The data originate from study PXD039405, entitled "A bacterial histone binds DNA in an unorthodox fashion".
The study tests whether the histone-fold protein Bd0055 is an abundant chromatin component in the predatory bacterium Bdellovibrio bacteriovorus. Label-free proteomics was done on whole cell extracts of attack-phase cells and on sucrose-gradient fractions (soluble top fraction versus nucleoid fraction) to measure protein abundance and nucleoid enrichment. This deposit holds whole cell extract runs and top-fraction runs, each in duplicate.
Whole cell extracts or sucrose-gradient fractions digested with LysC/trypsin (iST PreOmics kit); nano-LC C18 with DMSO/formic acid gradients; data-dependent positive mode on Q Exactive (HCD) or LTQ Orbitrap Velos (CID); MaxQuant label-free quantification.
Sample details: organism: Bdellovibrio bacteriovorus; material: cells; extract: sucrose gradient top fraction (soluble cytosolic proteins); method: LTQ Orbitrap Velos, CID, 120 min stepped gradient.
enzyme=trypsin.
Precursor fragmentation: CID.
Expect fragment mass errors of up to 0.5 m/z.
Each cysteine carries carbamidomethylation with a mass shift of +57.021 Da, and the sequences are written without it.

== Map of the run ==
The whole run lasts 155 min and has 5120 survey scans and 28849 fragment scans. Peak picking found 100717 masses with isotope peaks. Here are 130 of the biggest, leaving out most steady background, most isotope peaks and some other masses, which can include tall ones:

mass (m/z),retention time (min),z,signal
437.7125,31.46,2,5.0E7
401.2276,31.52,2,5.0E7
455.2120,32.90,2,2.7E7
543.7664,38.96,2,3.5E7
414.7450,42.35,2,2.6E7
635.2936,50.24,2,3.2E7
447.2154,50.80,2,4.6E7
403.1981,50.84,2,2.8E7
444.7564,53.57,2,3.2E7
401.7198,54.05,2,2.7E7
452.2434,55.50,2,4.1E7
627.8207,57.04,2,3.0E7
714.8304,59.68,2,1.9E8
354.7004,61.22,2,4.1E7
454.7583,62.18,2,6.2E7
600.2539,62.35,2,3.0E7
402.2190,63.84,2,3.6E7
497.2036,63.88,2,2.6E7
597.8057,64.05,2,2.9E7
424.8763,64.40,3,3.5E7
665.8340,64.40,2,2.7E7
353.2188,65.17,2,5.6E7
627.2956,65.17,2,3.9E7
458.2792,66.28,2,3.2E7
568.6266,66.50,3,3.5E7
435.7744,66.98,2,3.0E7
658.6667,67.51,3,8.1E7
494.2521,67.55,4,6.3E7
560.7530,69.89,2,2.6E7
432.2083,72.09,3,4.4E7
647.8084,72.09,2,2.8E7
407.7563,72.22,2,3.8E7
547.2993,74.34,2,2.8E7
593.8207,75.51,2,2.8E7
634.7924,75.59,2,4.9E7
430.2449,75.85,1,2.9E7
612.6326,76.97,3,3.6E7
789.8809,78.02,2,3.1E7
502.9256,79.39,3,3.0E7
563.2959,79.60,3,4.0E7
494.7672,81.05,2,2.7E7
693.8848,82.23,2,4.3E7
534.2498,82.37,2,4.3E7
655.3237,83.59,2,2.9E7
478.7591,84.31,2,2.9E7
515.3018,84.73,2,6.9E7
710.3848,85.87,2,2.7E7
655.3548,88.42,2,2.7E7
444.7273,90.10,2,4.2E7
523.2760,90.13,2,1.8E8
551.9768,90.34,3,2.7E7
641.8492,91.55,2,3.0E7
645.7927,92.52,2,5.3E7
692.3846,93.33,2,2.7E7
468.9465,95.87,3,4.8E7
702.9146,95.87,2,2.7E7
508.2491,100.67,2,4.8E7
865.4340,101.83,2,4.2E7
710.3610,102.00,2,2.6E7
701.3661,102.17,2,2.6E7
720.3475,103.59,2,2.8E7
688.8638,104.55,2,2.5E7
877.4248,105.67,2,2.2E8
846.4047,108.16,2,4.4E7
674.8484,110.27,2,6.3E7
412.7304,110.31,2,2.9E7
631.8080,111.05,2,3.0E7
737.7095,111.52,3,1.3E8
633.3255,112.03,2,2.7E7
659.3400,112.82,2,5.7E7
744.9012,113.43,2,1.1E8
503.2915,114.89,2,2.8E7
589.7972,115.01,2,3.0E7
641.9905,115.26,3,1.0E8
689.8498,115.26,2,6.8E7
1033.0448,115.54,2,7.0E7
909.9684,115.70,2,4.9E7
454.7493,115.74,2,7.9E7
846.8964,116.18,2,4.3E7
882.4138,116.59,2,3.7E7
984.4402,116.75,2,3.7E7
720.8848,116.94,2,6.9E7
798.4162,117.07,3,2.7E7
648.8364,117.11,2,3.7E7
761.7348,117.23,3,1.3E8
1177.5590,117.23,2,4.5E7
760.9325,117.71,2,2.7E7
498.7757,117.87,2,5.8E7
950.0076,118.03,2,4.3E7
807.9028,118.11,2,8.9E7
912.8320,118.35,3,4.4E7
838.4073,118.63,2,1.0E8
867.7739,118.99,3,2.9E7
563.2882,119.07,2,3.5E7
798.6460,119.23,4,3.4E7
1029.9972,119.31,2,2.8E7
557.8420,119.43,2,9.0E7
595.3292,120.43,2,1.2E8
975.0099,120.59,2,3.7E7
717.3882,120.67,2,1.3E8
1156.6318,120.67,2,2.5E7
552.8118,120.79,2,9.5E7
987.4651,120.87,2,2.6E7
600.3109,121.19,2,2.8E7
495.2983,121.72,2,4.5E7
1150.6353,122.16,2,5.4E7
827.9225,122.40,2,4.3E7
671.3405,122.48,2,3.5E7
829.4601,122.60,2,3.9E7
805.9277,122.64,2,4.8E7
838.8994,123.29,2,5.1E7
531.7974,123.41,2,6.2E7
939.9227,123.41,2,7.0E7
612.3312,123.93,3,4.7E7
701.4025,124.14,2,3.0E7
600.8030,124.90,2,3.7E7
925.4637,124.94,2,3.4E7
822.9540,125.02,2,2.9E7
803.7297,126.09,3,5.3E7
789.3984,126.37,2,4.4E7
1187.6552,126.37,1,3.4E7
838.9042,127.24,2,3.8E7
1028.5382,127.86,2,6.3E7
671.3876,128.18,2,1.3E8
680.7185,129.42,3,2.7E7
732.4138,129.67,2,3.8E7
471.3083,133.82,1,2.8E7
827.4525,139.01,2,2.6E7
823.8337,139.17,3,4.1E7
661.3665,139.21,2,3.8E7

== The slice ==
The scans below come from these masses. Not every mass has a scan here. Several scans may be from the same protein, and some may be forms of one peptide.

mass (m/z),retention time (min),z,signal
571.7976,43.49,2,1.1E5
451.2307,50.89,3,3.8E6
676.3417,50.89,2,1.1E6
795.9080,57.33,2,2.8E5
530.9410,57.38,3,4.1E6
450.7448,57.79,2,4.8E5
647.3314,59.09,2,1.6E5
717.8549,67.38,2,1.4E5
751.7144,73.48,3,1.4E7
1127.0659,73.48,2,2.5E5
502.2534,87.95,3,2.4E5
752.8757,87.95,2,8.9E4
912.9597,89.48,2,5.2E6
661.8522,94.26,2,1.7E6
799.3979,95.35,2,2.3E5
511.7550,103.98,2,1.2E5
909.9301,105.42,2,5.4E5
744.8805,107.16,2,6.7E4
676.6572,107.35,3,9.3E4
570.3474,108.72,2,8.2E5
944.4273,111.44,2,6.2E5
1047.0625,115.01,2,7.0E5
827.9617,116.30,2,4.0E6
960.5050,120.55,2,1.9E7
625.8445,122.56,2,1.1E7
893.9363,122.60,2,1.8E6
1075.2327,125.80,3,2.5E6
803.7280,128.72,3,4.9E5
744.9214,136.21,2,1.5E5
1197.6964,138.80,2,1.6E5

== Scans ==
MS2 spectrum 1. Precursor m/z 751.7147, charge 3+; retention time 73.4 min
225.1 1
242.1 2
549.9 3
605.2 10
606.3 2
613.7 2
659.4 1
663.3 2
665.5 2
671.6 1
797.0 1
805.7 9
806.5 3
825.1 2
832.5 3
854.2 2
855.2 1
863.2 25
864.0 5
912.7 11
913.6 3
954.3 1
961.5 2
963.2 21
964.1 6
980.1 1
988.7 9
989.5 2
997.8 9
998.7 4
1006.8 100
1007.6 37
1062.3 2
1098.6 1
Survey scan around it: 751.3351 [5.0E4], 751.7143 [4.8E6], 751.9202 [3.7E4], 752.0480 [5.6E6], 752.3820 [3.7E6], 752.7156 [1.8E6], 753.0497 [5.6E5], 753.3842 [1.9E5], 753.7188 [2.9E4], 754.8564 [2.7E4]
What each peak is: {"y6": 605.2, "y8 +NI": 832.5, "y9 +E": 961.5, "y10²⁺ +H": 549.9, "y11²⁺ +Q": 613.7, "y12²⁺ +V": 663.3, "y15²⁺ +NLG": 805.7, "y16²⁺ +D": 863.2, "y17²⁺ +V": 912.7, "y18²⁺ +T": 963.2, "y19²⁺ +S": 1006.8, "b2 +LQ": 242.1, "y19-H2O²⁺": 997.8, "y6 iso1": 606.3}
Call: LQSTVDNLGVQHENISAANSR
Confidence: 99%

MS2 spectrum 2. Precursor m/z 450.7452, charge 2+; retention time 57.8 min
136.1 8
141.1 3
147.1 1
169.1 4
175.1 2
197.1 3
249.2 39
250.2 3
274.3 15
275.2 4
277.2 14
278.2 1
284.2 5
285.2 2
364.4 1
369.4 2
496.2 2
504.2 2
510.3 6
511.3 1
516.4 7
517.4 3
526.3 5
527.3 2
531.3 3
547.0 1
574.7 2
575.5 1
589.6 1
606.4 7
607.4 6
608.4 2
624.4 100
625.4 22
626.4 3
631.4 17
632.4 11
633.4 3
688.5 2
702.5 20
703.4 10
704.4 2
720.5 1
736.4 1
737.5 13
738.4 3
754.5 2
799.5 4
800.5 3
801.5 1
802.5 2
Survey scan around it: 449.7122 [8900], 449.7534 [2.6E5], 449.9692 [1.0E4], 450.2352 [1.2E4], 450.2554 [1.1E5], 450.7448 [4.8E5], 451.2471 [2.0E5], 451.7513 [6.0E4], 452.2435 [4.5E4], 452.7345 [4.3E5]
What each peak is: {"y4": 510.3, "y5 +N": 624.4, "y6 +L": 737.5, "y6²⁺": 369.4, "b2 +YL": 277.2, "y5-H2O": 606.4, "a2": 249.2, "y4 iso1": 511.3, "y5 iso1": 625.4, "y6 iso1": 738.4}
Call: YLNTYVK
Confidence: 65%

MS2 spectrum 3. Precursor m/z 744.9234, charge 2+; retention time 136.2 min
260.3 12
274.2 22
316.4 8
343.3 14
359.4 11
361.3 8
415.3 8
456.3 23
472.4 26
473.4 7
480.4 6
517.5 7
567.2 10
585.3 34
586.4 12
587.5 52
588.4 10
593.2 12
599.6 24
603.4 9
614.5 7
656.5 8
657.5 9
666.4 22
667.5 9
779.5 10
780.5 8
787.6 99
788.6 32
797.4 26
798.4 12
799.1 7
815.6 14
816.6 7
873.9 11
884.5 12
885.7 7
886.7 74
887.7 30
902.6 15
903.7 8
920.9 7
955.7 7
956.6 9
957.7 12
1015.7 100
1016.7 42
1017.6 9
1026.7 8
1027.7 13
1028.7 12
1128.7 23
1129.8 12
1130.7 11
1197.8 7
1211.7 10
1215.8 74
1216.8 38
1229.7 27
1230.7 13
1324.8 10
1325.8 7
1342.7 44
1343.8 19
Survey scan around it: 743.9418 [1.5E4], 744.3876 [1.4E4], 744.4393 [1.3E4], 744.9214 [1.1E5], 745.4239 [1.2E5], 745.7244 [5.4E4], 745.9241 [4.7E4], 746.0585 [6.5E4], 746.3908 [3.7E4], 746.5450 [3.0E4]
What each peak is: {"y2 +LK": 260.3, "y3 +V": 359.4, "y4 +L": 472.4, "y5 +D": 587.5, "y7 +LS": 787.6, "y8 +V": 886.7, "y9 +E": 1015.7, "y10 +I": 1128.7, "y11 +S": 1215.8, "b2 +SW": 274.2, "b3 +S": 361.3, "b5 +IE": 603.4, "b7 +VL": 815.6, "b8 +S": 902.6, "b10 +DL": 1130.7, "b11 +V": 1229.7, "b12 +L": 1342.7, "y11-H2O": 1197.8, "y11-H2O²⁺": 599.6, "b3-H2O": 343.3, "b4-H2O": 456.3, "b5-H2O": 585.3, "b7-H2O": 797.4, "b8-H2O": 884.5, "b11-H2O": 1211.7, "b12-H2O": 1324.8, "y4 iso1": 473.4, "b5-H2O iso1": 586.4, "y5 iso1": 588.4, "y7 iso1": 788.6, "b7-H2O iso1": 798.4, "b7 iso1": 816.6, "b8-H2O iso1": 885.7, "y8 iso1": 887.7, "b8 iso1": 903.7, "y9 iso1": 1016.7, "y10 iso1": 1129.8, "y11 iso1": 1216.8, "b11 iso1": 1230.7, "b12-H2O iso1": 1325.8, "b12 iso1": 1343.8}
Call: SWSIEVLSDLVLK
Confidence: 99%

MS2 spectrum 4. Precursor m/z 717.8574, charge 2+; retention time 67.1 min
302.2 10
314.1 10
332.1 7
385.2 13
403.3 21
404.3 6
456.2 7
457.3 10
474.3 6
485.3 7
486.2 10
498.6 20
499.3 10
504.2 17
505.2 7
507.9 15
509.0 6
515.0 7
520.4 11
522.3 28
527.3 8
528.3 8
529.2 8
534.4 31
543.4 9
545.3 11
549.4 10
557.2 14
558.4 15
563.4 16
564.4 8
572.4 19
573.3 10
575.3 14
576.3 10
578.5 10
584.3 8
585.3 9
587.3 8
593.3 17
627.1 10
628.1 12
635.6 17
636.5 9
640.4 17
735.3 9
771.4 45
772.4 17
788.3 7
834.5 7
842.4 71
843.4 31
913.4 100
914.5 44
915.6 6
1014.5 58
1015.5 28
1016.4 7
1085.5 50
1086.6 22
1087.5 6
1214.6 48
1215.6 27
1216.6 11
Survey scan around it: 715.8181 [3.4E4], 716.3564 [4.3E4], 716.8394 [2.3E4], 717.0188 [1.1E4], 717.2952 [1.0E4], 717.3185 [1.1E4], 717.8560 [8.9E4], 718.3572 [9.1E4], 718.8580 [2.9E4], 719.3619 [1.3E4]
What each peak is: {"y5": 522.3, "y6 +A": 593.3, "y8 +AA": 735.3, "y9 +V": 834.5, "b3 +IRD": 385.2, "b4 +T": 486.2, "b7 +DVA": 771.4, "b8 +A": 842.4, "b9 +A": 913.4, "b9²⁺": 457.3, "b10 +T": 1014.5, "b10²⁺": 507.9, "b11 +A": 1085.5, "b11²⁺": 543.4, "b12 +E": 1214.6, "y3-H2O": 332.1, "y5-H2O": 504.2, "y6-H2O": 575.3, "b5-NH3": 584.3, "b7 iso1": 772.4, "b8 iso1": 843.4, "b9 iso1": 914.5, "b10 iso1": 1015.5, "b11 iso1": 1086.6, "b12 iso1": 1215.6}
Call: IRDTDVAAATAETT
Confidence: 99%

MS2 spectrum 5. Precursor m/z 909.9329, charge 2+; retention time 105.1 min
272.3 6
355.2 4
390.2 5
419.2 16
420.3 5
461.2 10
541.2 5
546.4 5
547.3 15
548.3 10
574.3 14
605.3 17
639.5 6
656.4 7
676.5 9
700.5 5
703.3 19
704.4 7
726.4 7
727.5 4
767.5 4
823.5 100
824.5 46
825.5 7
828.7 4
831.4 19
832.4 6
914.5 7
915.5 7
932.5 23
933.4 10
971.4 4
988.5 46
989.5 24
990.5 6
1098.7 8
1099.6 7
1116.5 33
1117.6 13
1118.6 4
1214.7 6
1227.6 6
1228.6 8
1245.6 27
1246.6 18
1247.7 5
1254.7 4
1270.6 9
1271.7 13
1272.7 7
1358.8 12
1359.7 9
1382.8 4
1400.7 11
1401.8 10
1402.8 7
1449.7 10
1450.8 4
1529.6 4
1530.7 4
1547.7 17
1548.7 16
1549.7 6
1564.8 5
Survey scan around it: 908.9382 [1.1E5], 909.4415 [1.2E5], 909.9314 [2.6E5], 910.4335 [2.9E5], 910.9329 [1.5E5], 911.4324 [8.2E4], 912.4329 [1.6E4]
What each peak is: {"y2 +PR": 272.3, "y3 +M(+15.99)": 419.2, "y4 +W": 605.3, "y5 +A": 676.5, "y8 +TPN": 988.5, "y9 +Q": 1116.5, "y10 +E": 1245.6, "y11 +L": 1358.8, "b4": 461.2, "b5 +L": 574.3, "b6 +E": 703.3, "b7 +Q": 831.4, "b8 +T": 932.5, "b11 +PNA": 1214.7, "b12 +W": 1400.7, "b13 +M(+15.99)": 1547.7, "y8-NH3": 971.4, "y10-H2O": 1227.6, "y10-NH3": 1228.6, "b8-H2O": 914.5, "b8-NH3": 915.5, "b13-NH3": 1530.7, "a5": 546.4, "y3 iso1": 420.3, "b6 iso1": 704.4, "b7 iso1": 832.4, "b8 iso1": 933.4, "y8 iso1": 989.5, "y9 iso1": 1117.6, "y10 iso1": 1246.6, "y11 iso1": 1359.7, "b12 iso1": 1401.8, "b13 iso1": 1548.7}
Call: AM(+15.99)ELLEQTPNAWM(+15.99)PR
Confidence: 99%

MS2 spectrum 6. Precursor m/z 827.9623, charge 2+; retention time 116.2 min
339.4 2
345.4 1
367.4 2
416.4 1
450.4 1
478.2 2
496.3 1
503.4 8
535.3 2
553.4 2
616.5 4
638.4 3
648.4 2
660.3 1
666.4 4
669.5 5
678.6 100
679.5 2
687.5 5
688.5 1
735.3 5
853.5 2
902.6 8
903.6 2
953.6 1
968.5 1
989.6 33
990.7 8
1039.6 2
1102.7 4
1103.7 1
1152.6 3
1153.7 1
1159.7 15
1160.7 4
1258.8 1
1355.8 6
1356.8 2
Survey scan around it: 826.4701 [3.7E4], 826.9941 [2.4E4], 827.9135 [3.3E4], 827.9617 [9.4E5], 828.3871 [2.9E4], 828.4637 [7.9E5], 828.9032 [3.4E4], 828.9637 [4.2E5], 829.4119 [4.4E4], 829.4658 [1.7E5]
What each peak is: {"y5": 503.4, "y6 +I": 616.5, "y7 +A": 687.5, "y10 +SGA": 902.6, "y11 +S": 989.6, "y12 +I": 1102.7, "y13 +G": 1159.7, "y15 +PV": 1355.8, "y15²⁺": 678.6, "b5": 496.3, "b6 +G": 553.4, "b7 +I": 666.4, "b12": 1039.6, "b13 +I": 1152.6, "b6-H2O": 535.3, "b7-H2O": 648.4, "a7": 638.4, "y7 iso1": 688.5, "y10 iso1": 903.6, "y11 iso1": 990.7, "y12 iso1": 1103.7, "b13 iso1": 1153.7, "y13 iso1": 1160.7, "y15 iso1": 1356.8}
Call: EGIPVGISSGAAISAGLR
Confidence: 99%

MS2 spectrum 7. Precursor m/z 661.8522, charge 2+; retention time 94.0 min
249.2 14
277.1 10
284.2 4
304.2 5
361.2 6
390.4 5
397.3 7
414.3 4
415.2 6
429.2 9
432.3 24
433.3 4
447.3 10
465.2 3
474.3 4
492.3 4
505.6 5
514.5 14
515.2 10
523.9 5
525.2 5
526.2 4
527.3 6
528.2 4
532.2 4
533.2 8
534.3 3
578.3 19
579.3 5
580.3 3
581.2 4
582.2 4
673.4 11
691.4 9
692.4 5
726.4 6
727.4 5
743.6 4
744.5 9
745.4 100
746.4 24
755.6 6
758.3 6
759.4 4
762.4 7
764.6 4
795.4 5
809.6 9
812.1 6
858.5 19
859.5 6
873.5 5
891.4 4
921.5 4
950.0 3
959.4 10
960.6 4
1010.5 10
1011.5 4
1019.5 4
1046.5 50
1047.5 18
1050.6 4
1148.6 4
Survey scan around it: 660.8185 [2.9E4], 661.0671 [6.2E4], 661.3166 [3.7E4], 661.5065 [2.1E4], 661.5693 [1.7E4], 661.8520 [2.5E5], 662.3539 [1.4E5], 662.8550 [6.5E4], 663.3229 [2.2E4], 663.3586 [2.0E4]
What each peak is: {"y2 +ER": 304.2, "y3 +Q": 432.3, "y6 +LAE": 745.4, "y7 +L": 858.5, "y8 +T": 959.4, "y9 +S": 1046.5, "y9²⁺": 523.9, "b2 +YL": 277.1, "b4 +ST": 465.2, "b5 +L": 578.3, "b6 +L": 691.4, "b7 +A": 762.4, "b8 +E": 891.4, "b9 +Q": 1019.5, "b10 +E": 1148.6, "y3-H2O": 414.3, "y3-NH3": 415.2, "b4-H2O": 447.3, "b6-H2O": 673.4, "b7-H2O": 744.5, "b8-H2O": 873.5, "a2": 249.2, "y3 iso1": 433.3, "b5 iso1": 579.3, "b6 iso1": 692.4, "y6 iso1": 746.4, "y7 iso1": 859.5, "y8 iso1": 960.6, "y9 iso1": 1047.5}
Call: YLSTLLAEQER
Confidence: 99%

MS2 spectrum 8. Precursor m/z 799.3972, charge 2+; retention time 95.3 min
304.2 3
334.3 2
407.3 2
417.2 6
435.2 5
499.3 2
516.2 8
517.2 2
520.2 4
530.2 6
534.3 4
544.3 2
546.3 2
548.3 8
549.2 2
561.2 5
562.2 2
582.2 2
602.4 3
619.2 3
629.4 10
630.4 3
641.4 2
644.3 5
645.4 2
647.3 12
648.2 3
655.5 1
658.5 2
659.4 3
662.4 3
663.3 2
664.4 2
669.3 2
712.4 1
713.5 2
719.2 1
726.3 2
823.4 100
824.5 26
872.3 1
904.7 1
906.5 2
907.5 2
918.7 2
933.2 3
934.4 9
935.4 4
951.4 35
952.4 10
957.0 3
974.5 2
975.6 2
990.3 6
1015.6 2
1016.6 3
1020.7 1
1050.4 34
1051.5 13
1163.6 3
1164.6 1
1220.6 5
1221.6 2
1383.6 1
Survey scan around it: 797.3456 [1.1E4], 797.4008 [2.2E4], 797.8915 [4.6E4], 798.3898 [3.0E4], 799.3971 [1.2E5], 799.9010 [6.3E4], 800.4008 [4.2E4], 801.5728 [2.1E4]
What each peak is: {"y2 +ER": 304.2, "y4 +YD": 582.2, "y5 +S": 669.3, "y6 +G": 726.3, "y7 +P": 823.4, "y8 +Q": 951.4, "y9 +V": 1050.4, "y10 +I": 1163.6, "y11 +G": 1220.6, "b4": 435.2, "b5 +I": 548.3, "b6 +V": 647.3, "b10": 1016.6, "y8-NH3": 934.4, "b4-H2O": 417.2, "b5-H2O": 530.2, "b6-H2O": 629.4, "a4": 407.3, "a5": 520.2, "b5 iso1": 549.2, "b6-H2O iso1": 630.4, "b6 iso1": 648.2, "y7 iso1": 824.5, "y8-NH3 iso1": 935.4, "y8 iso1": 952.4, "y9 iso1": 1051.5, "y10 iso1": 1164.6, "y11 iso1": 1221.6}
Call: ITYGIVQPGSYDER
Confidence: 99%

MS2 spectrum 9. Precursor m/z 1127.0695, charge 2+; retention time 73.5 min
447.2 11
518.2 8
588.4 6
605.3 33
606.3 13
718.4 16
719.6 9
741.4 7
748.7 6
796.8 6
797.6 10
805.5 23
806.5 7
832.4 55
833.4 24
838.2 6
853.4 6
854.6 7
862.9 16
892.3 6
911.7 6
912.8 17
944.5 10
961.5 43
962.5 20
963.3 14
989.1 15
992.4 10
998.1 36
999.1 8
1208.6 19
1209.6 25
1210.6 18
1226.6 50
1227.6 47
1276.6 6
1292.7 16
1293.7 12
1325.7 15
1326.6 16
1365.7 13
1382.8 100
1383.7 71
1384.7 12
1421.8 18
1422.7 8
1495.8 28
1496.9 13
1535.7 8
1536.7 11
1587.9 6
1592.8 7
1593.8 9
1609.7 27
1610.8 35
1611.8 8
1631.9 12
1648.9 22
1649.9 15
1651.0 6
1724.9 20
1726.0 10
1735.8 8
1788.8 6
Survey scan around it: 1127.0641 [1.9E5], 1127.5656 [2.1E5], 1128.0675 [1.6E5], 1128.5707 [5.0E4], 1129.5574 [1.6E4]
Same neutral mass as scan 1, at another charge and at about the same time. Recurring here: that scan's y6, y8, y9, y15²⁺, y16²⁺ and y17²⁺.
What each peak is: {"y4": 447.2, "y5 +A": 518.2, "y6 +S": 605.3, "y7 +I": 718.4, "y8 +N": 832.4, "y9 +E": 961.5, "y11 +QH": 1226.6, "y12 +V": 1325.7, "y13 +G": 1382.8, "y14 +L": 1495.8, "y14²⁺": 748.7, "y15 +N": 1609.7, "y15²⁺": 805.5, "y16 +D": 1724.9, "y16²⁺": 862.9, "y17²⁺ +V": 912.8, "b12": 1292.7, "b13 +E": 1421.8, "b14 +N": 1535.7, "b15 +I": 1648.9, "b16 +S": 1735.8, "y6-NH3": 588.4, "y9-NH3": 944.5, "y11-H2O": 1208.6, "y11-NH3": 1209.6, "y13-NH3": 1365.7, "y15-NH3": 1592.8, "b7-NH3": 741.4, "b8-H2O": 853.4, "b15-NH3": 1631.9, "b17-H2O": 1788.8, "y6 iso1": 606.3, "y7 iso1": 719.6, "y8 iso1": 833.4, "y9 iso1": 962.5, "y11-NH3 iso1": 1210.6, "y11 iso1": 1227.6, "b12 iso1": 1293.7, "y13 iso1": 1383.7, "b13 iso1": 1422.7, "y14 iso1": 1496.9, "y15-NH3 iso1": 1593.8, "b15 iso1": 1649.9, "y16 iso1": 1726.0}
Call: LQSTVDNLGVQHENISAANSR
Confidence: 99%

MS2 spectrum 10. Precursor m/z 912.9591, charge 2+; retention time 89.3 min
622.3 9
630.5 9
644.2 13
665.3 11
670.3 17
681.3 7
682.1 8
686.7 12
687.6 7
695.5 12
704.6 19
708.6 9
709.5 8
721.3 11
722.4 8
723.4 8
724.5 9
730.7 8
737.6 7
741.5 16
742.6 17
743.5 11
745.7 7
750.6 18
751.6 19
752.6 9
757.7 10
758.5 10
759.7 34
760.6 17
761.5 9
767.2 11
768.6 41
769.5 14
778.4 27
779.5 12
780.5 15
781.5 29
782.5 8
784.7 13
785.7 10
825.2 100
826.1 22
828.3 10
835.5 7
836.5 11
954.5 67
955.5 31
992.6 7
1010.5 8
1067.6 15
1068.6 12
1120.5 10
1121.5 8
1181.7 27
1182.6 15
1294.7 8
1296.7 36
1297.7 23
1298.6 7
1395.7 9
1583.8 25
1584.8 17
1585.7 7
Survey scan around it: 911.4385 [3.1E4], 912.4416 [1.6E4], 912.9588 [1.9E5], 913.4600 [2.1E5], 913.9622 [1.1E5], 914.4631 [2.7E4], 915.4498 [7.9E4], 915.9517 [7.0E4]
Against scan 9, this peptide measures about 428.22 Da lighter. Shifted by that mass: scan 9's y13 to 954.5 (y9 here), y14 to 1067.6 (y10 here), y15 to 1181.7 (y11 here), y16 to 1296.7 (y12 here).
What each peak is: {"y6": 670.3, "y9 +GVQ": 954.5, "y10 +L": 1067.6, "y11 +N": 1181.7, "y12 +D": 1296.7, "y13 +V": 1395.7, "y15 +ST": 1583.8, "b6": 644.2, "b7 +N": 758.5, "b14²⁺": 768.6, "b15²⁺ +I": 825.2, "b10-NH3": 1010.5, "y9 iso1": 955.5, "y10 iso1": 1068.6, "y11 iso1": 1182.6, "y12 iso1": 1297.7, "y15 iso1": 1584.8}
Call: LQSTVDNLGVQHENISA
Confidence: 99%

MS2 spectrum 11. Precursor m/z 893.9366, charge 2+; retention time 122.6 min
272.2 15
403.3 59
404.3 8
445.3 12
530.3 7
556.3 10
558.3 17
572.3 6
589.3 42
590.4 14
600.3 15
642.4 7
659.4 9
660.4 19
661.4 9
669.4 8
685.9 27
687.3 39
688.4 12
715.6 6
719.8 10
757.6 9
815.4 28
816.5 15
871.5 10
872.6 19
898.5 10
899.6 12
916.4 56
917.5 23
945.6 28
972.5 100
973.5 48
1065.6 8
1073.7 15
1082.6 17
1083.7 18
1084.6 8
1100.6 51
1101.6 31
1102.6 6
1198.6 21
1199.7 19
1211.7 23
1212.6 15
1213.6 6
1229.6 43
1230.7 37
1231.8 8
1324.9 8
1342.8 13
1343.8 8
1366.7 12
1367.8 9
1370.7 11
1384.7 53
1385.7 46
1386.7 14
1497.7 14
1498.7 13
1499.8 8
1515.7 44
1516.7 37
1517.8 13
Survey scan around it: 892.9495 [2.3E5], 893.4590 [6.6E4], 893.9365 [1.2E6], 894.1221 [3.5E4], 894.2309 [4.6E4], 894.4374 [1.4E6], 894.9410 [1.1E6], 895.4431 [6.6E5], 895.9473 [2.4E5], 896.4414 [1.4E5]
What each peak is: {"y2 +PR": 272.2, "y3 +M": 403.3, "y4 +W": 589.3, "y5 +A": 660.4, "y7 +PN": 871.5, "y8 +T": 972.5, "y9 +Q": 1100.6, "y10 +E": 1229.6, "y11 +L": 1342.8, "b4": 445.3, "b5 +L": 558.3, "b6 +E": 687.3, "b7 +Q": 815.4, "b8 +T": 916.4, "b11 +PNA": 1198.6, "b12 +W": 1384.7, "b13 +M": 1515.7, "y4-NH3": 572.3, "y5-H2O": 642.4, "y9-H2O": 1082.6, "y10-H2O": 1211.7, "b6-H2O": 669.4, "b8-H2O": 898.5, "b12-H2O": 1366.7, "b13-H2O": 1497.7, "a5": 530.3, "a6": 659.4, "y3 iso1": 404.3, "y4 iso1": 590.4, "y5 iso1": 661.4, "b6 iso1": 688.4, "b7 iso1": 816.5, "b8 iso1": 917.5, "y8 iso1": 973.5, "y9 iso1": 1101.6, "b11 iso1": 1199.7, "y10-H2O iso1": 1212.6, "y10 iso1": 1230.7, "y11 iso1": 1343.8, "b12-H2O iso1": 1367.8, "b12 iso1": 1385.7, "b13 iso1": 1516.7}
Call: AMELLEQTPNAWMPR
Confidence: 99%

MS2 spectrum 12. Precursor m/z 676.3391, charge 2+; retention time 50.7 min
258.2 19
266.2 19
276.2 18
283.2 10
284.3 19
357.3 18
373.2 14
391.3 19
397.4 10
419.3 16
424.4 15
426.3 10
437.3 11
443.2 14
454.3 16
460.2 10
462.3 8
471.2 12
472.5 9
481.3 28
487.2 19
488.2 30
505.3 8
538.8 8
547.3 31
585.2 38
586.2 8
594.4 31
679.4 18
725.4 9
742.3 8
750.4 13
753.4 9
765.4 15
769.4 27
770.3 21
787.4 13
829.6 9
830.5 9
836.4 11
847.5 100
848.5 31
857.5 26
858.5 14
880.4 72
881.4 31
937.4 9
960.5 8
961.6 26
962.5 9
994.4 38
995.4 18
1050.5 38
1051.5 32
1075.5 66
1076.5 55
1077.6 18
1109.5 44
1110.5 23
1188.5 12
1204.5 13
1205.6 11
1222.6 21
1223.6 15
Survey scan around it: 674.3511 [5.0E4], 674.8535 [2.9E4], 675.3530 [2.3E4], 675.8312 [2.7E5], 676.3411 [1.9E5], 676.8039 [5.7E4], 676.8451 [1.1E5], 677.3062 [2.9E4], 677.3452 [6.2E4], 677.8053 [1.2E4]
What each peak is: {"y2 +HK": 284.3, "y3 +I": 397.4, "y6 +NPA": 679.4, "y7 +A": 750.4, "y8 +P": 847.5, "y8²⁺": 424.4, "y9 +N": 961.6, "y9²⁺": 481.3, "y10 +D": 1076.5, "y10²⁺": 538.8, "b2 +QF": 276.2, "b3 +D": 391.3, "b4 +N": 505.3, "b7 +PAN": 787.4, "y2-H2O": 266.2, "y5-H2O": 547.3, "b2-H2O": 258.2, "b3-H2O": 373.2, "b4-H2O": 487.2, "b4-NH3": 488.2, "b5-NH3": 585.2, "b7-H2O": 769.4, "b9-H2O": 937.4, "b10-H2O": 1050.5, "b11-NH3": 1188.5, "b5-NH3 iso1": 586.2, "y8 iso1": 848.5, "y9 iso1": 962.5, "b10-H2O iso1": 1051.5, "y10 iso1": 1077.6}
Call: QFDNPANPAIHK
Confidence: 99%

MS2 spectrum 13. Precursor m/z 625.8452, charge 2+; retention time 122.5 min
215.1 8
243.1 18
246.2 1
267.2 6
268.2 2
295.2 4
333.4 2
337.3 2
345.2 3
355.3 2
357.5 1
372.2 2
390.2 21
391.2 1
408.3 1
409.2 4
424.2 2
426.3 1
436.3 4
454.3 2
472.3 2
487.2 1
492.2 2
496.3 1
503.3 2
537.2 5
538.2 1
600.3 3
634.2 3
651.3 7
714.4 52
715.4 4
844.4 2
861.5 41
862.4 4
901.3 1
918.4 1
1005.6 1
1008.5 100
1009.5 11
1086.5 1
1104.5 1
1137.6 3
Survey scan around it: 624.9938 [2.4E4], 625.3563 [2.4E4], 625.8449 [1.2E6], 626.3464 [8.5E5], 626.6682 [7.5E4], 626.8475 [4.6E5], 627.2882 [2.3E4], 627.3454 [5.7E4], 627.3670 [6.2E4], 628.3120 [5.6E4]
What each peak is: {"y3 +SVK": 333.4, "y6 +PLG": 600.3, "y7 +N": 714.4, "y8 +F": 861.5, "y9 +F": 1008.5, "y10 +E": 1137.6, "b2 +LE": 243.1, "b4 +FF": 537.2, "b5 +N": 651.3, "b8 +PLG": 918.4, "b10 +SV": 1104.5, "b5-NH3": 634.2, "a2": 215.1, "b3 or y4": 390.2, "b4 iso1": 538.2, "y7 iso1": 715.4, "y8 iso1": 862.4, "y9 iso1": 1009.5}
Call: LEFFNPLGSVK
Confidence: 99%

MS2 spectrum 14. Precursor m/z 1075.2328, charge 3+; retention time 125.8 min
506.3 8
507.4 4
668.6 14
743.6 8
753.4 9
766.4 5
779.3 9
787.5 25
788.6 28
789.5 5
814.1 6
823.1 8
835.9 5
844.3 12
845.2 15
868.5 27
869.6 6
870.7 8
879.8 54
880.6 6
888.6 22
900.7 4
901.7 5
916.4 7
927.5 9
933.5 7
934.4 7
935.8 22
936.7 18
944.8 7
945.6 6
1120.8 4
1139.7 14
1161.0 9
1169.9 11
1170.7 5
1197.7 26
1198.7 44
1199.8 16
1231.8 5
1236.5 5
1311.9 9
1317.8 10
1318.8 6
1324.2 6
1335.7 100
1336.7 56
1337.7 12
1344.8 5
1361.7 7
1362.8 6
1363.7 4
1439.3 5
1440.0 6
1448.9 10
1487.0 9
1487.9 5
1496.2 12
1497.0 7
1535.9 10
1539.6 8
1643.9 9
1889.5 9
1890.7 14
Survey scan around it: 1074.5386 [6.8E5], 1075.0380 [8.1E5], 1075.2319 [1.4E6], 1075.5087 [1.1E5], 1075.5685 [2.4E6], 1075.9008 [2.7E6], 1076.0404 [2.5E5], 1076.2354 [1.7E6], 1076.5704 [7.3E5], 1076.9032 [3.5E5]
What each peak is: {"y6": 753.4, "y7 +D": 868.5, "y10 +ATV": 1139.7, "y12 +PV": 1335.7, "y12²⁺": 668.6, "y13 +L": 1448.9, "y14 +S": 1535.9, "y22²⁺": 1231.8, "b14²⁺": 788.6, "b16²⁺ +LS": 888.6, "b26²⁺": 1439.3, "b27²⁺ +L": 1496.2, "b28²⁺ +S": 1539.6, "y12-H2O": 1317.8, "b15-H2O²⁺": 835.9, "b16-H2O²⁺": 879.8, "b22-H2O²⁺": 1169.9, "b27-H2O²⁺": 1487.0, "b15²⁺ or y23³⁺": 845.2, "y7 iso1": 869.6, "y12 iso1": 1336.7}
Call: YLSTLLAEQERAEALSLPVATVDENYLSK
Confidence: 90%

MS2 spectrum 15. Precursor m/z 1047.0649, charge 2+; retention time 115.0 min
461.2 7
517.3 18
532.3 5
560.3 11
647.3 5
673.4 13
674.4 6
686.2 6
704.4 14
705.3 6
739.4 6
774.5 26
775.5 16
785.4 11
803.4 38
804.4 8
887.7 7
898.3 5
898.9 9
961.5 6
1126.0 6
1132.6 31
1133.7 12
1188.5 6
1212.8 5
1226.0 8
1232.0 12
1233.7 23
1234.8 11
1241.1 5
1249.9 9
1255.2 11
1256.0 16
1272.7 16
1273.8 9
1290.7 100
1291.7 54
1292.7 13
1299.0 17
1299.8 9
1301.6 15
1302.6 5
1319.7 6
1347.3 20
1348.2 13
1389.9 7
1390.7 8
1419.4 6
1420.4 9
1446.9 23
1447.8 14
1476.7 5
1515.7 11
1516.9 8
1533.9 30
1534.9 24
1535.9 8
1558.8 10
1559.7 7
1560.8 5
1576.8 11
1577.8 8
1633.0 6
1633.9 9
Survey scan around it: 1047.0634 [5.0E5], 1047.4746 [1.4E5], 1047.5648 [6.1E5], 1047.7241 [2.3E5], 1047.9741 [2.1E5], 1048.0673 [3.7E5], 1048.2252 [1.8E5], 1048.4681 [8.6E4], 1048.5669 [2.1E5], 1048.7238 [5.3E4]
What each peak is: {"y5": 517.3, "y7 +GV": 673.4, "y8 +T": 774.5, "y9 +I": 887.7, "y12 +SGT": 1132.6, "y13 +T": 1233.7, "y14 +G": 1290.7, "y15 +V": 1389.9, "y16 +G": 1446.9, "y17 +S": 1533.9, "y18 +V": 1633.0, "b4": 461.2, "b5 +V": 560.3, "b6 +S": 647.3, "b7 +G": 704.4, "b8 +V": 803.4, "b10 +GT": 961.5, "b14": 1319.7, "b17 +TGV": 1576.8, "b18 +G": 1633.9, "y14-H2O": 1272.7, "b8-H2O": 785.4, "b13-H2O": 1188.5, "b14-H2O": 1301.6, "b17-H2O": 1558.8, "a5": 532.3, "y7 iso1": 674.4, "b7 iso1": 705.3, "y8 iso1": 775.5, "b8 iso1": 804.4, "y12 iso1": 1133.7, "y13 iso1": 1234.8, "y14-H2O iso1": 1273.8, "y14 iso1": 1291.7, "b14-H2O iso1": 1302.6, "y16 iso1": 1447.8, "y17 iso1": 1534.9, "b17-H2O iso1": 1559.7, "b17 iso1": 1577.8}
Call: VDM(+15.99)VVSGVGTSGTITGVGTVLK
Confidence: 99%

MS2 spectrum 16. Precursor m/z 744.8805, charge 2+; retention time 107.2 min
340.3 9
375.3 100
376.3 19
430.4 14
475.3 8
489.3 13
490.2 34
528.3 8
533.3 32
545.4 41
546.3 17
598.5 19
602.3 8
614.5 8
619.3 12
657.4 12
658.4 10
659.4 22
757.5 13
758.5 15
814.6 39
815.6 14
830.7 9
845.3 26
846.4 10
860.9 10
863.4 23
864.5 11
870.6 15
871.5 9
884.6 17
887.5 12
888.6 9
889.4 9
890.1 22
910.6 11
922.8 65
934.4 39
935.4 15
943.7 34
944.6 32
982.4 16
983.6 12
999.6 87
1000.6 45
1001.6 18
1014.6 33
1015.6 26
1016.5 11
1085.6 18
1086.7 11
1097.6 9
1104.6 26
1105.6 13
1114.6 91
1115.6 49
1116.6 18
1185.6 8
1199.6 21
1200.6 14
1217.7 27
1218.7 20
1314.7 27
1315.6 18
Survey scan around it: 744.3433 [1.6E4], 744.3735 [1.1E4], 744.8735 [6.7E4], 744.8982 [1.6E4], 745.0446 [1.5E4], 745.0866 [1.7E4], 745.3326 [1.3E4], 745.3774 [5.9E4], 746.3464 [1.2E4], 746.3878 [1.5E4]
What each peak is: {"y3 +AER": 375.3, "y4 +D": 490.2, "y5 +E": 619.3, "y7 +MI": 863.4, "y8 +A": 934.4, "y10 +GL": 1104.6, "y11 +I": 1217.7, "b7": 757.5, "b8 +I": 870.6, "b9 +E": 999.6, "b10 +D": 1114.6, "b11 +A": 1185.6, "b12 +E": 1314.7, "y11-H2O": 1199.6, "b10-NH3": 1097.6, "y3 iso1": 376.3, "y7 iso1": 864.5, "b8 iso1": 871.5, "y8 iso1": 935.4, "b9 iso1": 1000.6, "y10 iso1": 1105.6, "b10 iso1": 1115.6, "y11 iso1": 1218.7, "b12 iso1": 1315.6}
Call: DRIGLAMIEDAER
Confidence: 99%

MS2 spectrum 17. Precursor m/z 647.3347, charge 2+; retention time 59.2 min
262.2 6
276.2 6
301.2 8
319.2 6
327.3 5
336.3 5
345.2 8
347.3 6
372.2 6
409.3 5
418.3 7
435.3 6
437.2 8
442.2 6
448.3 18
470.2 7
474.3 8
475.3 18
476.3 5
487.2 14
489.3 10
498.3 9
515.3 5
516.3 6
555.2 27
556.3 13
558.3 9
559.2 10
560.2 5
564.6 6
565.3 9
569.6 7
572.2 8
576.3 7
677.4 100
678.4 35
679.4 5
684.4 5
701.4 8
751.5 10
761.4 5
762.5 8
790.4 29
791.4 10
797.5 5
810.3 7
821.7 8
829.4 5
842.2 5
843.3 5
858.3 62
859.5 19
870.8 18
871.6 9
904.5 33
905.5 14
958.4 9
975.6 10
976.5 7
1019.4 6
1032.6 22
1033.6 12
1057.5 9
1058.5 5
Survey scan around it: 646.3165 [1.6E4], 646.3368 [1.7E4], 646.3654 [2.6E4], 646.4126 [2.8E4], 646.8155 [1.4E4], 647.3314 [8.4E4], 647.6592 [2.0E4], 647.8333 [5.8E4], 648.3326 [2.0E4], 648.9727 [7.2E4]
What each peak is: {"y3 +TAR": 347.3, "y4 +T": 448.3, "y5 +Q": 576.3, "y6 +T": 677.4, "y7 +I": 790.4, "y8 +N": 904.5, "y9 +A": 975.6, "y10 +G": 1032.6, "b2 +FN": 262.2, "b3 +G": 319.2, "y5-H2O": 558.3, "y5-NH3": 559.2, "b3-H2O": 301.2, "b4-H2O": 372.2, "b5-NH3": 487.2, "b7-NH3": 701.4, "b8-NH3": 829.4, "y6 iso1": 678.4, "y7 iso1": 791.4, "y8 iso1": 905.5, "y9 iso1": 976.5, "y10 iso1": 1033.6}
Call: FNGANITQTTAR
Confidence: 99%

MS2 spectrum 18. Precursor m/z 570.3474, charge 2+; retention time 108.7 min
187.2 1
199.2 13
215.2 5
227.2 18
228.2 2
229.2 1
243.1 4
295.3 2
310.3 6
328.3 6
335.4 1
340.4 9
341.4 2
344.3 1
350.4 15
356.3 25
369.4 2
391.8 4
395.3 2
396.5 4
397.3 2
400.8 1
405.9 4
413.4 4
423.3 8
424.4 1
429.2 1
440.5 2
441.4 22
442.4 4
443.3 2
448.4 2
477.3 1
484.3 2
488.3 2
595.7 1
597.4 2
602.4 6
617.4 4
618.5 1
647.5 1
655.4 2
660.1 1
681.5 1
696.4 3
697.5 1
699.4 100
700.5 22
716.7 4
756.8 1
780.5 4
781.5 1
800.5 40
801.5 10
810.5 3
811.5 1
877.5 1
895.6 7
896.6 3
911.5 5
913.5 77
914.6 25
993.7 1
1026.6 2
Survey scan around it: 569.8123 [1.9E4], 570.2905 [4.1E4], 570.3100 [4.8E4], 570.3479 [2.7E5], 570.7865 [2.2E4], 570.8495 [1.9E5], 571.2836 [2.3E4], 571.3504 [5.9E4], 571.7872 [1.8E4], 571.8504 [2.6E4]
What each peak is: {"y4": 448.4, "y6 +GP": 602.4, "y7 +P": 699.4, "y7²⁺": 350.4, "y8 +T": 800.5, "y9 +L": 913.5, "y10 +I": 1026.6, "b2 +II": 227.2, "b3 +L": 340.4, "b4 +T": 441.4, "y8-H2O²⁺": 391.8, "y9-H2O": 895.6, "b4-H2O": 423.3, "a2": 199.2, "a4": 413.4, "b4-H2O iso1": 424.4, "b4 iso1": 442.4, "y7 iso1": 700.5, "y8 iso1": 801.5, "y9 iso1": 914.6}
Call: IILTPGPLGMK
Confidence: 99%

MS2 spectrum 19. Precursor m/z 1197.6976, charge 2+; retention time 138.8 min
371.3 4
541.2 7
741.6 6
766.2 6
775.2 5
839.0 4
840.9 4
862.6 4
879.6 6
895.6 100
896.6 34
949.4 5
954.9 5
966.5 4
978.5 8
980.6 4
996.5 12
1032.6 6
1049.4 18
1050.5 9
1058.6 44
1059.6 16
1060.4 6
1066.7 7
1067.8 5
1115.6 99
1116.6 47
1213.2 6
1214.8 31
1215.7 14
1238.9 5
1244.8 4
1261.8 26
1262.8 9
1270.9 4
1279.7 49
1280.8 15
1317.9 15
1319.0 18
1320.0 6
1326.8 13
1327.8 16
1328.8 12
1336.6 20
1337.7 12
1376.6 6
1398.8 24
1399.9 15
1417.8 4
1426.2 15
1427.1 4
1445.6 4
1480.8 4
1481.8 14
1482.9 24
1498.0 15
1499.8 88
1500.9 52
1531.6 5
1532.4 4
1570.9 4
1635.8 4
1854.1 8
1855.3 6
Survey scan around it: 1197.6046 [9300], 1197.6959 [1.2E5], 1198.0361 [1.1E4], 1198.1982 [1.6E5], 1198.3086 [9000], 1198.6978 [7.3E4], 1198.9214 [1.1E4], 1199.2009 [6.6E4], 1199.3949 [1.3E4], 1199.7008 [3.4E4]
What each peak is: {"y3 +VPR": 371.3, "y5 +AV": 541.2, "y7 +TV": 741.6, "y9 +PG": 895.6, "y10 +Y": 1058.6, "y11 +G": 1115.6, "y12 +V": 1214.8, "y13 +L": 1327.8, "y14 +A": 1398.8, "y15 +V": 1498.0, "y17²⁺ +LL": 862.6, "b10": 996.5, "b13 +ALV": 1279.7, "b14 +G": 1336.6, "b15 +Y": 1499.8, "b19": 1854.1, "y15-NH3": 1480.8, "b9-H2O": 879.6, "b10-H2O": 978.5, "b11-H2O": 1049.4, "b13-H2O": 1261.8, "b15-H2O": 1481.8, "b15-NH3": 1482.9, "b17-H2O": 1635.8, "y9 iso1": 896.6, "y10 iso1": 1059.6, "y11 iso1": 1116.6, "y12 iso1": 1215.7, "b13 iso1": 1280.8, "y13 iso1": 1328.8, "b14 iso1": 1337.7, "y14 iso1": 1399.9, "b15 iso1": 1500.9, "b19 iso1": 1855.3}
Call: TVLNGGELLVALVGYPGTVAVVPR
Confidence: 90%

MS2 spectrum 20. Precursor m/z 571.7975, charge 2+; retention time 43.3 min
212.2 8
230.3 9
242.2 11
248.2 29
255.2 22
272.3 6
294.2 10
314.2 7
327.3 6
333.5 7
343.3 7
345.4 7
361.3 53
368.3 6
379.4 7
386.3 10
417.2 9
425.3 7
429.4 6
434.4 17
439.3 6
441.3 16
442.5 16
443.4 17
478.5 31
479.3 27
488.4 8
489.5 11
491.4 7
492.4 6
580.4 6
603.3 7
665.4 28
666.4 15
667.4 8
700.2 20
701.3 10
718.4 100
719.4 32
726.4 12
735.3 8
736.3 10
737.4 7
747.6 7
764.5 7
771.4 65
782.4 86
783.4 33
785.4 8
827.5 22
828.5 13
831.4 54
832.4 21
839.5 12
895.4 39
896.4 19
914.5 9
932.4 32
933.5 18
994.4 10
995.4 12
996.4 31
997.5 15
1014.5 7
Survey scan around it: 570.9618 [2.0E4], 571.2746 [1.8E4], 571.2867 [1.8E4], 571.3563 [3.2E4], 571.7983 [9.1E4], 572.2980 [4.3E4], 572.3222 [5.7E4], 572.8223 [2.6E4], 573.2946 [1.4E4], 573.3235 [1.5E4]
What each peak is: {"y2 +TK": 248.2, "y3 +I": 361.3, "y6 +YSD": 726.4, "y7 +I": 839.5, "y8 +R": 995.4, "b3 +M(+15.99)RI": 417.2, "b4 +Y": 580.4, "b6 +SD": 782.4, "b7 +I": 895.4, "b8 +T": 996.4, "y3-H2O": 343.3, "b6-H2O": 764.5, "b6 iso1": 783.4, "b7 iso1": 896.4, "b8 iso1": 997.5}
Call: M(+15.99)RIYSDITK
Confidence: 99%

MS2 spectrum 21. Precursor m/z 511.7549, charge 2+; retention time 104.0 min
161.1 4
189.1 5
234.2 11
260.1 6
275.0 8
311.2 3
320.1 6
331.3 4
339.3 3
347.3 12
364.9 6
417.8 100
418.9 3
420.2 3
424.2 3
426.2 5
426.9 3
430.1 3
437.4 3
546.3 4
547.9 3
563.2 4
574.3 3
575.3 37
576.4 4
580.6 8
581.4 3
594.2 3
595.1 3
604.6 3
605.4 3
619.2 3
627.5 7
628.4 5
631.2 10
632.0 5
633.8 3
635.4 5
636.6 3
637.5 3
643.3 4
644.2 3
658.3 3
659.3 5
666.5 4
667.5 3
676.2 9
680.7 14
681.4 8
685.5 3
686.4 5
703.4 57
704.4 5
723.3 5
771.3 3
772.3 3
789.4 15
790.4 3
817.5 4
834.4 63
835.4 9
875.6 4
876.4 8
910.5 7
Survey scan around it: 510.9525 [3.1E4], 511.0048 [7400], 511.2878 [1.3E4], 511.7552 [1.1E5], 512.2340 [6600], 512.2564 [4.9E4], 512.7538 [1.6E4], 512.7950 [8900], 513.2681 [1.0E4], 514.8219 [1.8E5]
What each peak is: {"y2 +SK": 234.2, "y3 +L": 347.3, "y5 +DL": 575.3, "y6 +Q": 703.4, "y7 +M": 834.4, "y7²⁺": 417.8, "b2 +GM": 189.1, "b3 +M": 320.1, "b5 +QD": 563.2, "b6 +L": 676.2, "b7 +L": 789.4, "b8 +S": 876.4, "b4-H2O": 430.1, "b6-H2O": 658.3, "b6-NH3": 659.3, "b7-H2O": 771.3, "b7-NH3": 772.3, "a2": 161.1, "y5 iso1": 576.4, "y6 iso1": 704.4, "b7 iso1": 790.4, "y7 iso1": 835.4}
Call: GMMQDLLSK
Confidence: 99%

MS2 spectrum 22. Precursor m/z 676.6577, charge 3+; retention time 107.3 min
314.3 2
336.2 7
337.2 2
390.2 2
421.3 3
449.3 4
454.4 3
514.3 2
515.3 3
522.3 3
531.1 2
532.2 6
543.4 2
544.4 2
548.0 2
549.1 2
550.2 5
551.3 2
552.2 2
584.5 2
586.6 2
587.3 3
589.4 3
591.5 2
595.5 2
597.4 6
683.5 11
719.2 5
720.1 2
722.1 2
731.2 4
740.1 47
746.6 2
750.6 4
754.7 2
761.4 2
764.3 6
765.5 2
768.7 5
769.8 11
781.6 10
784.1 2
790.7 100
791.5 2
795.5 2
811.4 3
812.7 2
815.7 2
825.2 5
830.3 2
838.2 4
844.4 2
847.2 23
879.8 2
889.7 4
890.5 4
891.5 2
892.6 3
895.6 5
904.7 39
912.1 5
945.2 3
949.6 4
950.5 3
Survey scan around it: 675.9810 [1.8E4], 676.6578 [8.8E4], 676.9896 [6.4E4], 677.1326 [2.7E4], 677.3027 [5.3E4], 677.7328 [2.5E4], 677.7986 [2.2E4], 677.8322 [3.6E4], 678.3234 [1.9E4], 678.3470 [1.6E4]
What each peak is: {"y11²⁺": 683.5, "y12²⁺ +L": 740.1, "y13²⁺ +T": 790.7, "y14²⁺ +I": 847.2, "y15²⁺ +D": 904.7, "b3 +GYD": 336.2, "b4 +I": 449.3, "b5 +T": 550.2, "b7 +LT": 764.3, "y13-H2O²⁺": 781.6, "b5 iso1": 551.3}
Call: GYDITLTMPETMSQERR
Confidence: 99%

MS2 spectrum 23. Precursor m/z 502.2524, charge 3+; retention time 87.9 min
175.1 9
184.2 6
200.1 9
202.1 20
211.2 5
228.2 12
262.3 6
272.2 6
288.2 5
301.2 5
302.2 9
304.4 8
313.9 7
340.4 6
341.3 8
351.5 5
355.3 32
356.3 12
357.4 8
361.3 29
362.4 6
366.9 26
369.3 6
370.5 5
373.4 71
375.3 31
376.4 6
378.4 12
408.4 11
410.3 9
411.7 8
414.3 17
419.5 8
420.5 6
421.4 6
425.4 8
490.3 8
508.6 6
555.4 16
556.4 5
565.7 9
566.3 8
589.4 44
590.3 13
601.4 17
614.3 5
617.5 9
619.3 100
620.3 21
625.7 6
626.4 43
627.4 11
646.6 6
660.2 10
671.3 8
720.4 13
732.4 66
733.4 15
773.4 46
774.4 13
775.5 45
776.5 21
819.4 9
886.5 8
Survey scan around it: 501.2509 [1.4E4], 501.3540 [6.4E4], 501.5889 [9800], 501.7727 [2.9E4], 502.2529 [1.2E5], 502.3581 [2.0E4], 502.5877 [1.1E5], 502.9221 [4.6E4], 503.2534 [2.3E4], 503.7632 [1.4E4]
Against scan 16, this peptide measures about 15.99 Da heavier. The peaks in common include that scan's y3, y4 and y5. Shifted by that mass: that scan's b7 to 773.4, b8 to 886.5.
What each peak is: {"y1 +R": 175.1, "y3 +AE": 375.3, "y4 +D": 490.3, "y5 +E": 619.3, "y6 +I": 732.4, "y6²⁺": 366.9, "y11²⁺": 617.5, "b2 +DR": 272.2, "b5 +IGL": 555.4, "b6 +A": 626.4, "b6²⁺": 313.9, "b7 +M(+15.99)": 773.4, "b8 +I": 886.5, "b10²⁺ +ED": 565.7, "b7-H2O²⁺": 378.4, "a4": 414.3, "b11²⁺ or y5-H2O": 601.4, "y3 iso1": 376.4, "b5 iso1": 556.4, "y5 iso1": 620.3, "b6 iso1": 627.4, "y6 iso1": 733.4, "b7 iso1": 774.4}
Call: DRIGLAM(+15.99)IEDAER
Confidence: 99%

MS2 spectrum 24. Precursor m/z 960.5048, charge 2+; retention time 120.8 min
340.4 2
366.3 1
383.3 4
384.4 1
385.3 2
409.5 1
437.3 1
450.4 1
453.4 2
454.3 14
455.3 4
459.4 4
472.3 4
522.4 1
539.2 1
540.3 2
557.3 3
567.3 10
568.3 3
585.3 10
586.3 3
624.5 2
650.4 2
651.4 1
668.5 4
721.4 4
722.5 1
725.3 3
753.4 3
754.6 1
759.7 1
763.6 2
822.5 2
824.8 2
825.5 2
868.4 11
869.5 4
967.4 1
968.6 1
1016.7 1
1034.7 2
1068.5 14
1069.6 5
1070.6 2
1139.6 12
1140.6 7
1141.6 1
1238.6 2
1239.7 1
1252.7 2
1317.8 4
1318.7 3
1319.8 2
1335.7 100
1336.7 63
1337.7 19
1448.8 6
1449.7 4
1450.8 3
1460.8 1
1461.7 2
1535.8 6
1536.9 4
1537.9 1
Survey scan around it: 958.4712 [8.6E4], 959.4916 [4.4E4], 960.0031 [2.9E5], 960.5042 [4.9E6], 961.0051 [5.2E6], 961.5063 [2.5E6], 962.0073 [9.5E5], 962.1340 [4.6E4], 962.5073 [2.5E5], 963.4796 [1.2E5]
Relative to scan 14, this peptide measures about 1303.68 Da lighter. Recurring here: scan 14's y6, y7, y10, y12, y12²⁺, y13 and y14.
What each peak is: {"y6": 753.4, "y7 +D": 868.4, "y8 +V": 967.4, "y9 +T": 1068.5, "y10 +A": 1139.6, "y12 +PV": 1335.7, "y12²⁺": 668.5, "y13 +L": 1448.8, "y14 +S": 1535.8, "b5": 472.3, "b6 +L": 585.3, "y12-H2O": 1317.8, "b5-H2O": 454.3, "b6-H2O": 567.3, "b8-H2O": 763.6, "b11-H2O": 1034.7, "a6": 557.3, "b6-H2O iso1": 568.3, "b6 iso1": 586.3, "y6 iso1": 754.6, "y7 iso1": 869.5, "y9 iso1": 1069.6, "y10 iso1": 1140.6, "y12 iso1": 1336.7, "y13 iso1": 1449.7, "y14 iso1": 1536.9}
Call: AEALSLPVATVDENYLSK
Confidence: 99%

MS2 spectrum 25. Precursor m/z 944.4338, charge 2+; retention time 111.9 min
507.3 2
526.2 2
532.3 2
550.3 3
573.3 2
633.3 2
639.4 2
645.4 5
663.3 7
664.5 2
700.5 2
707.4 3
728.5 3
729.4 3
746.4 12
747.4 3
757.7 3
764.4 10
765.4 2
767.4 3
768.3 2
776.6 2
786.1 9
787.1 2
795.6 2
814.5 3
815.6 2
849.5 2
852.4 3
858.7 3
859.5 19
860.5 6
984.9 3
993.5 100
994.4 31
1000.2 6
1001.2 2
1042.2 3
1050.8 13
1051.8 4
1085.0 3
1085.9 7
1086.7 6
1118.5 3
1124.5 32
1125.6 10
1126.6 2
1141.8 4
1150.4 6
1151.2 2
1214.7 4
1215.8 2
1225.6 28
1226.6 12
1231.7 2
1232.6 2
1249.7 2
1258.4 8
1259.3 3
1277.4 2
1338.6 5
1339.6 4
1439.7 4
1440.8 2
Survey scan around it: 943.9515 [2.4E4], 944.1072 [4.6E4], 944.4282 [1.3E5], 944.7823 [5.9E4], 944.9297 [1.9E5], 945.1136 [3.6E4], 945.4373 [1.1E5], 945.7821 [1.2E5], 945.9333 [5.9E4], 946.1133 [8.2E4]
What each peak is: {"y6": 767.4, "y8 +PE": 993.5, "y9 +M": 1124.5, "y10 +T": 1225.6, "y11 +L": 1338.6, "y12 +T": 1439.7, "b5": 550.3, "b6 +L": 663.3, "b7 +T": 764.4, "b5-H2O": 532.3, "b6-H2O": 645.4, "b7-H2O": 746.4, "b6 iso1": 664.5, "b7 iso1": 765.4, "y6 iso1": 768.3, "y8 iso1": 994.4, "y9 iso1": 1125.6, "y10 iso1": 1226.6, "y11 iso1": 1339.6, "y12 iso1": 1440.8}
Call: GYDITLTMPETM(+15.99)SQER
Confidence: 90%

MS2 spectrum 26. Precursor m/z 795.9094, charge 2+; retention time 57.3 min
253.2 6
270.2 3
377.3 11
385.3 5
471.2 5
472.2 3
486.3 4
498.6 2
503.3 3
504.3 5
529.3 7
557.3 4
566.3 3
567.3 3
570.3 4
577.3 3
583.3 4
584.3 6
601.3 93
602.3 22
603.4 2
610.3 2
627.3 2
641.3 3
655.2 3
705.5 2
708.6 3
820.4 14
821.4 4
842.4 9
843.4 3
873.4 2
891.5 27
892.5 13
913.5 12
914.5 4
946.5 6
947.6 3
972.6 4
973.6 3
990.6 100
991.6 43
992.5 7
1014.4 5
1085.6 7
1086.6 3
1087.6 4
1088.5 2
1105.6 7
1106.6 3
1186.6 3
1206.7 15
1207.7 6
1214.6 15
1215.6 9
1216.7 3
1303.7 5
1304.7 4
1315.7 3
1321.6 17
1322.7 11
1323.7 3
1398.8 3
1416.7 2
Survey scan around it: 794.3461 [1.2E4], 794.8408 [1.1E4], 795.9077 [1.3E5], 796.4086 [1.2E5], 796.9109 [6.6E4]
Compared with scan 4, the neutral mass is about 156.10 Da heavier. Recurring here: that scan's b3, b4, b8, b9, b10, b11 and b12. Shifted by that mass: scan 4's y8 to 891.5 (y9 here), y9 to 990.6 (y10 here).
What each peak is: {"y3 +TTR": 377.3, "y5 +AE": 577.3, "y8 +AAT": 820.4, "y9 +A": 891.5, "y10 +V": 990.6, "y11 +D": 1105.6, "y12 +T": 1206.7, "y13 +D": 1321.6, "b2 +IR": 270.2, "b3 +D": 385.3, "b4 +T": 486.3, "b5 +D": 601.3, "b8 +VAA": 842.4, "b9 +A": 913.5, "b10 +T": 1014.4, "b11 +A": 1085.6, "b12 +E": 1214.6, "b13 +T": 1315.7, "b14 +T": 1416.7, "y10-H2O": 972.6, "y11-H2O": 1087.6, "y13-H2O": 1303.7, "b2-NH3": 253.2, "b5-H2O": 583.3, "b5-NH3": 584.3, "b14-H2O": 1398.8, "a12": 1186.6, "b5 iso1": 602.3, "y8 iso1": 821.4, "b8 iso1": 843.4, "y9 iso1": 892.5, "b9 iso1": 914.5, "y10 iso1": 991.6, "b11 iso1": 1086.6, "y11 iso1": 1106.6, "y12 iso1": 1207.7, "b12 iso1": 1215.6, "y13-H2O iso1": 1304.7, "y13 iso1": 1322.7}
Call: IRDTDVAAATAETTR
Confidence: 99%

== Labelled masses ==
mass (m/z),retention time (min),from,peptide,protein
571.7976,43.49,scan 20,M(+15.99)RIYSDITK,cysteine synthase (Q6MMC6)
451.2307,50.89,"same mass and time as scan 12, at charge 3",QFDNPANPAIHK,cysteine synthase (Q6MMC6)
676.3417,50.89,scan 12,QFDNPANPAIHK,cysteine synthase (Q6MMC6)
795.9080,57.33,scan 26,IRDTDVAAATAETTR,fliC2
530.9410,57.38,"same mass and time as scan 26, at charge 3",IRDTDVAAATAETTR,fliC2
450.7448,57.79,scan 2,YLNTYVK (uncertain),"hsdS, if the peptide is right"
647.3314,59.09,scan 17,FNGANITQTTAR,hsdS
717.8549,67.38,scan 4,IRDTDVAAATAETT,fliC2
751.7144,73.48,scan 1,LQSTVDNLGVQHENISAANSR,fliC2
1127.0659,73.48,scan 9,LQSTVDNLGVQHENISAANSR,fliC2
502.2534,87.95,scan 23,DRIGLAM(+15.99)IEDAER,cysteine synthase (Q6MMC6)
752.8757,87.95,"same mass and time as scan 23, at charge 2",DRIGLAM(+15.99)IEDAER,cysteine synthase (Q6MMC6)
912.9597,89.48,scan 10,LQSTVDNLGVQHENISA,fliC2
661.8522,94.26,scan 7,YLSTLLAEQER,cysteine synthase (Q6MMC6)
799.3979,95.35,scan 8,ITYGIVQPGSYDER,hsdS
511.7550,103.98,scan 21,GMMQDLLSK,hsdS
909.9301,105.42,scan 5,AM(+15.99)ELLEQTPNAWM(+15.99)PR,cysteine synthase (Q6MMC6)
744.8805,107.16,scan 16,DRIGLAMIEDAER,cysteine synthase (Q6MMC6)
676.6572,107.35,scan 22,GYDITLTMPETMSQERR,cysteine synthase (Q6MMC6)
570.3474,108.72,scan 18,IILTPGPLGMK,cysteine synthase (Q6MMC6)
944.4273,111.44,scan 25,GYDITLTMPETM(+15.99)SQER,cysteine synthase (Q6MMC6)
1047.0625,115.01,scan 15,VDM(+15.99)VVSGVGTSGTITGVGTVLK,cysteine synthase (Q6MMC6)
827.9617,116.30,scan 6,EGIPVGISSGAAISAGLR,cysteine synthase (Q6MMC6)
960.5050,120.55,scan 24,AEALSLPVATVDENYLSK,cysteine synthase (Q6MMC6)
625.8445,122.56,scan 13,LEFFNPLGSVK,cysteine synthase (Q6MMC6)
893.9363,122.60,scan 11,AMELLEQTPNAWMPR,cysteine synthase (Q6MMC6)
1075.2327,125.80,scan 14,YLSTLLAEQERAEALSLPVATVDENYLSK,cysteine synthase (Q6MMC6)
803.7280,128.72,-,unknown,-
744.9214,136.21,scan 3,SWSIEVLSDLVLK,hsdS
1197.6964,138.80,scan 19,TVLNGGELLVALVGYPGTVAVVPR,hsdS

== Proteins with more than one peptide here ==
- Scans 1, 4, 9, 10 and 26: 4 peptides of Flagellin (fliC2, Q6H8R6). These scans cover residues 215-250 of its 277 residues.
- Scans 3, 8, 17, 19 and 21: 5 peptides of Type I restriction-modification system, S subunit (hsdS, Q6MH62). These scans cover residues 70-93, 191-199, 217-229, 233-246 and 306-317 of its 417 residues. Scan 2 may belong here too.
- Scans 5, 6, 7, 11, 12, 13, 14, 15, 16, 18, 20, 22, 23, 24 and 25: 13 peptides of cysteine synthase (Bd1710, Q6MMC6). These scans cover residues 1-9, 34-57, 87-103, 113-123, 129-155, 170-191, 259-276 and 299-327 of its 329 residues.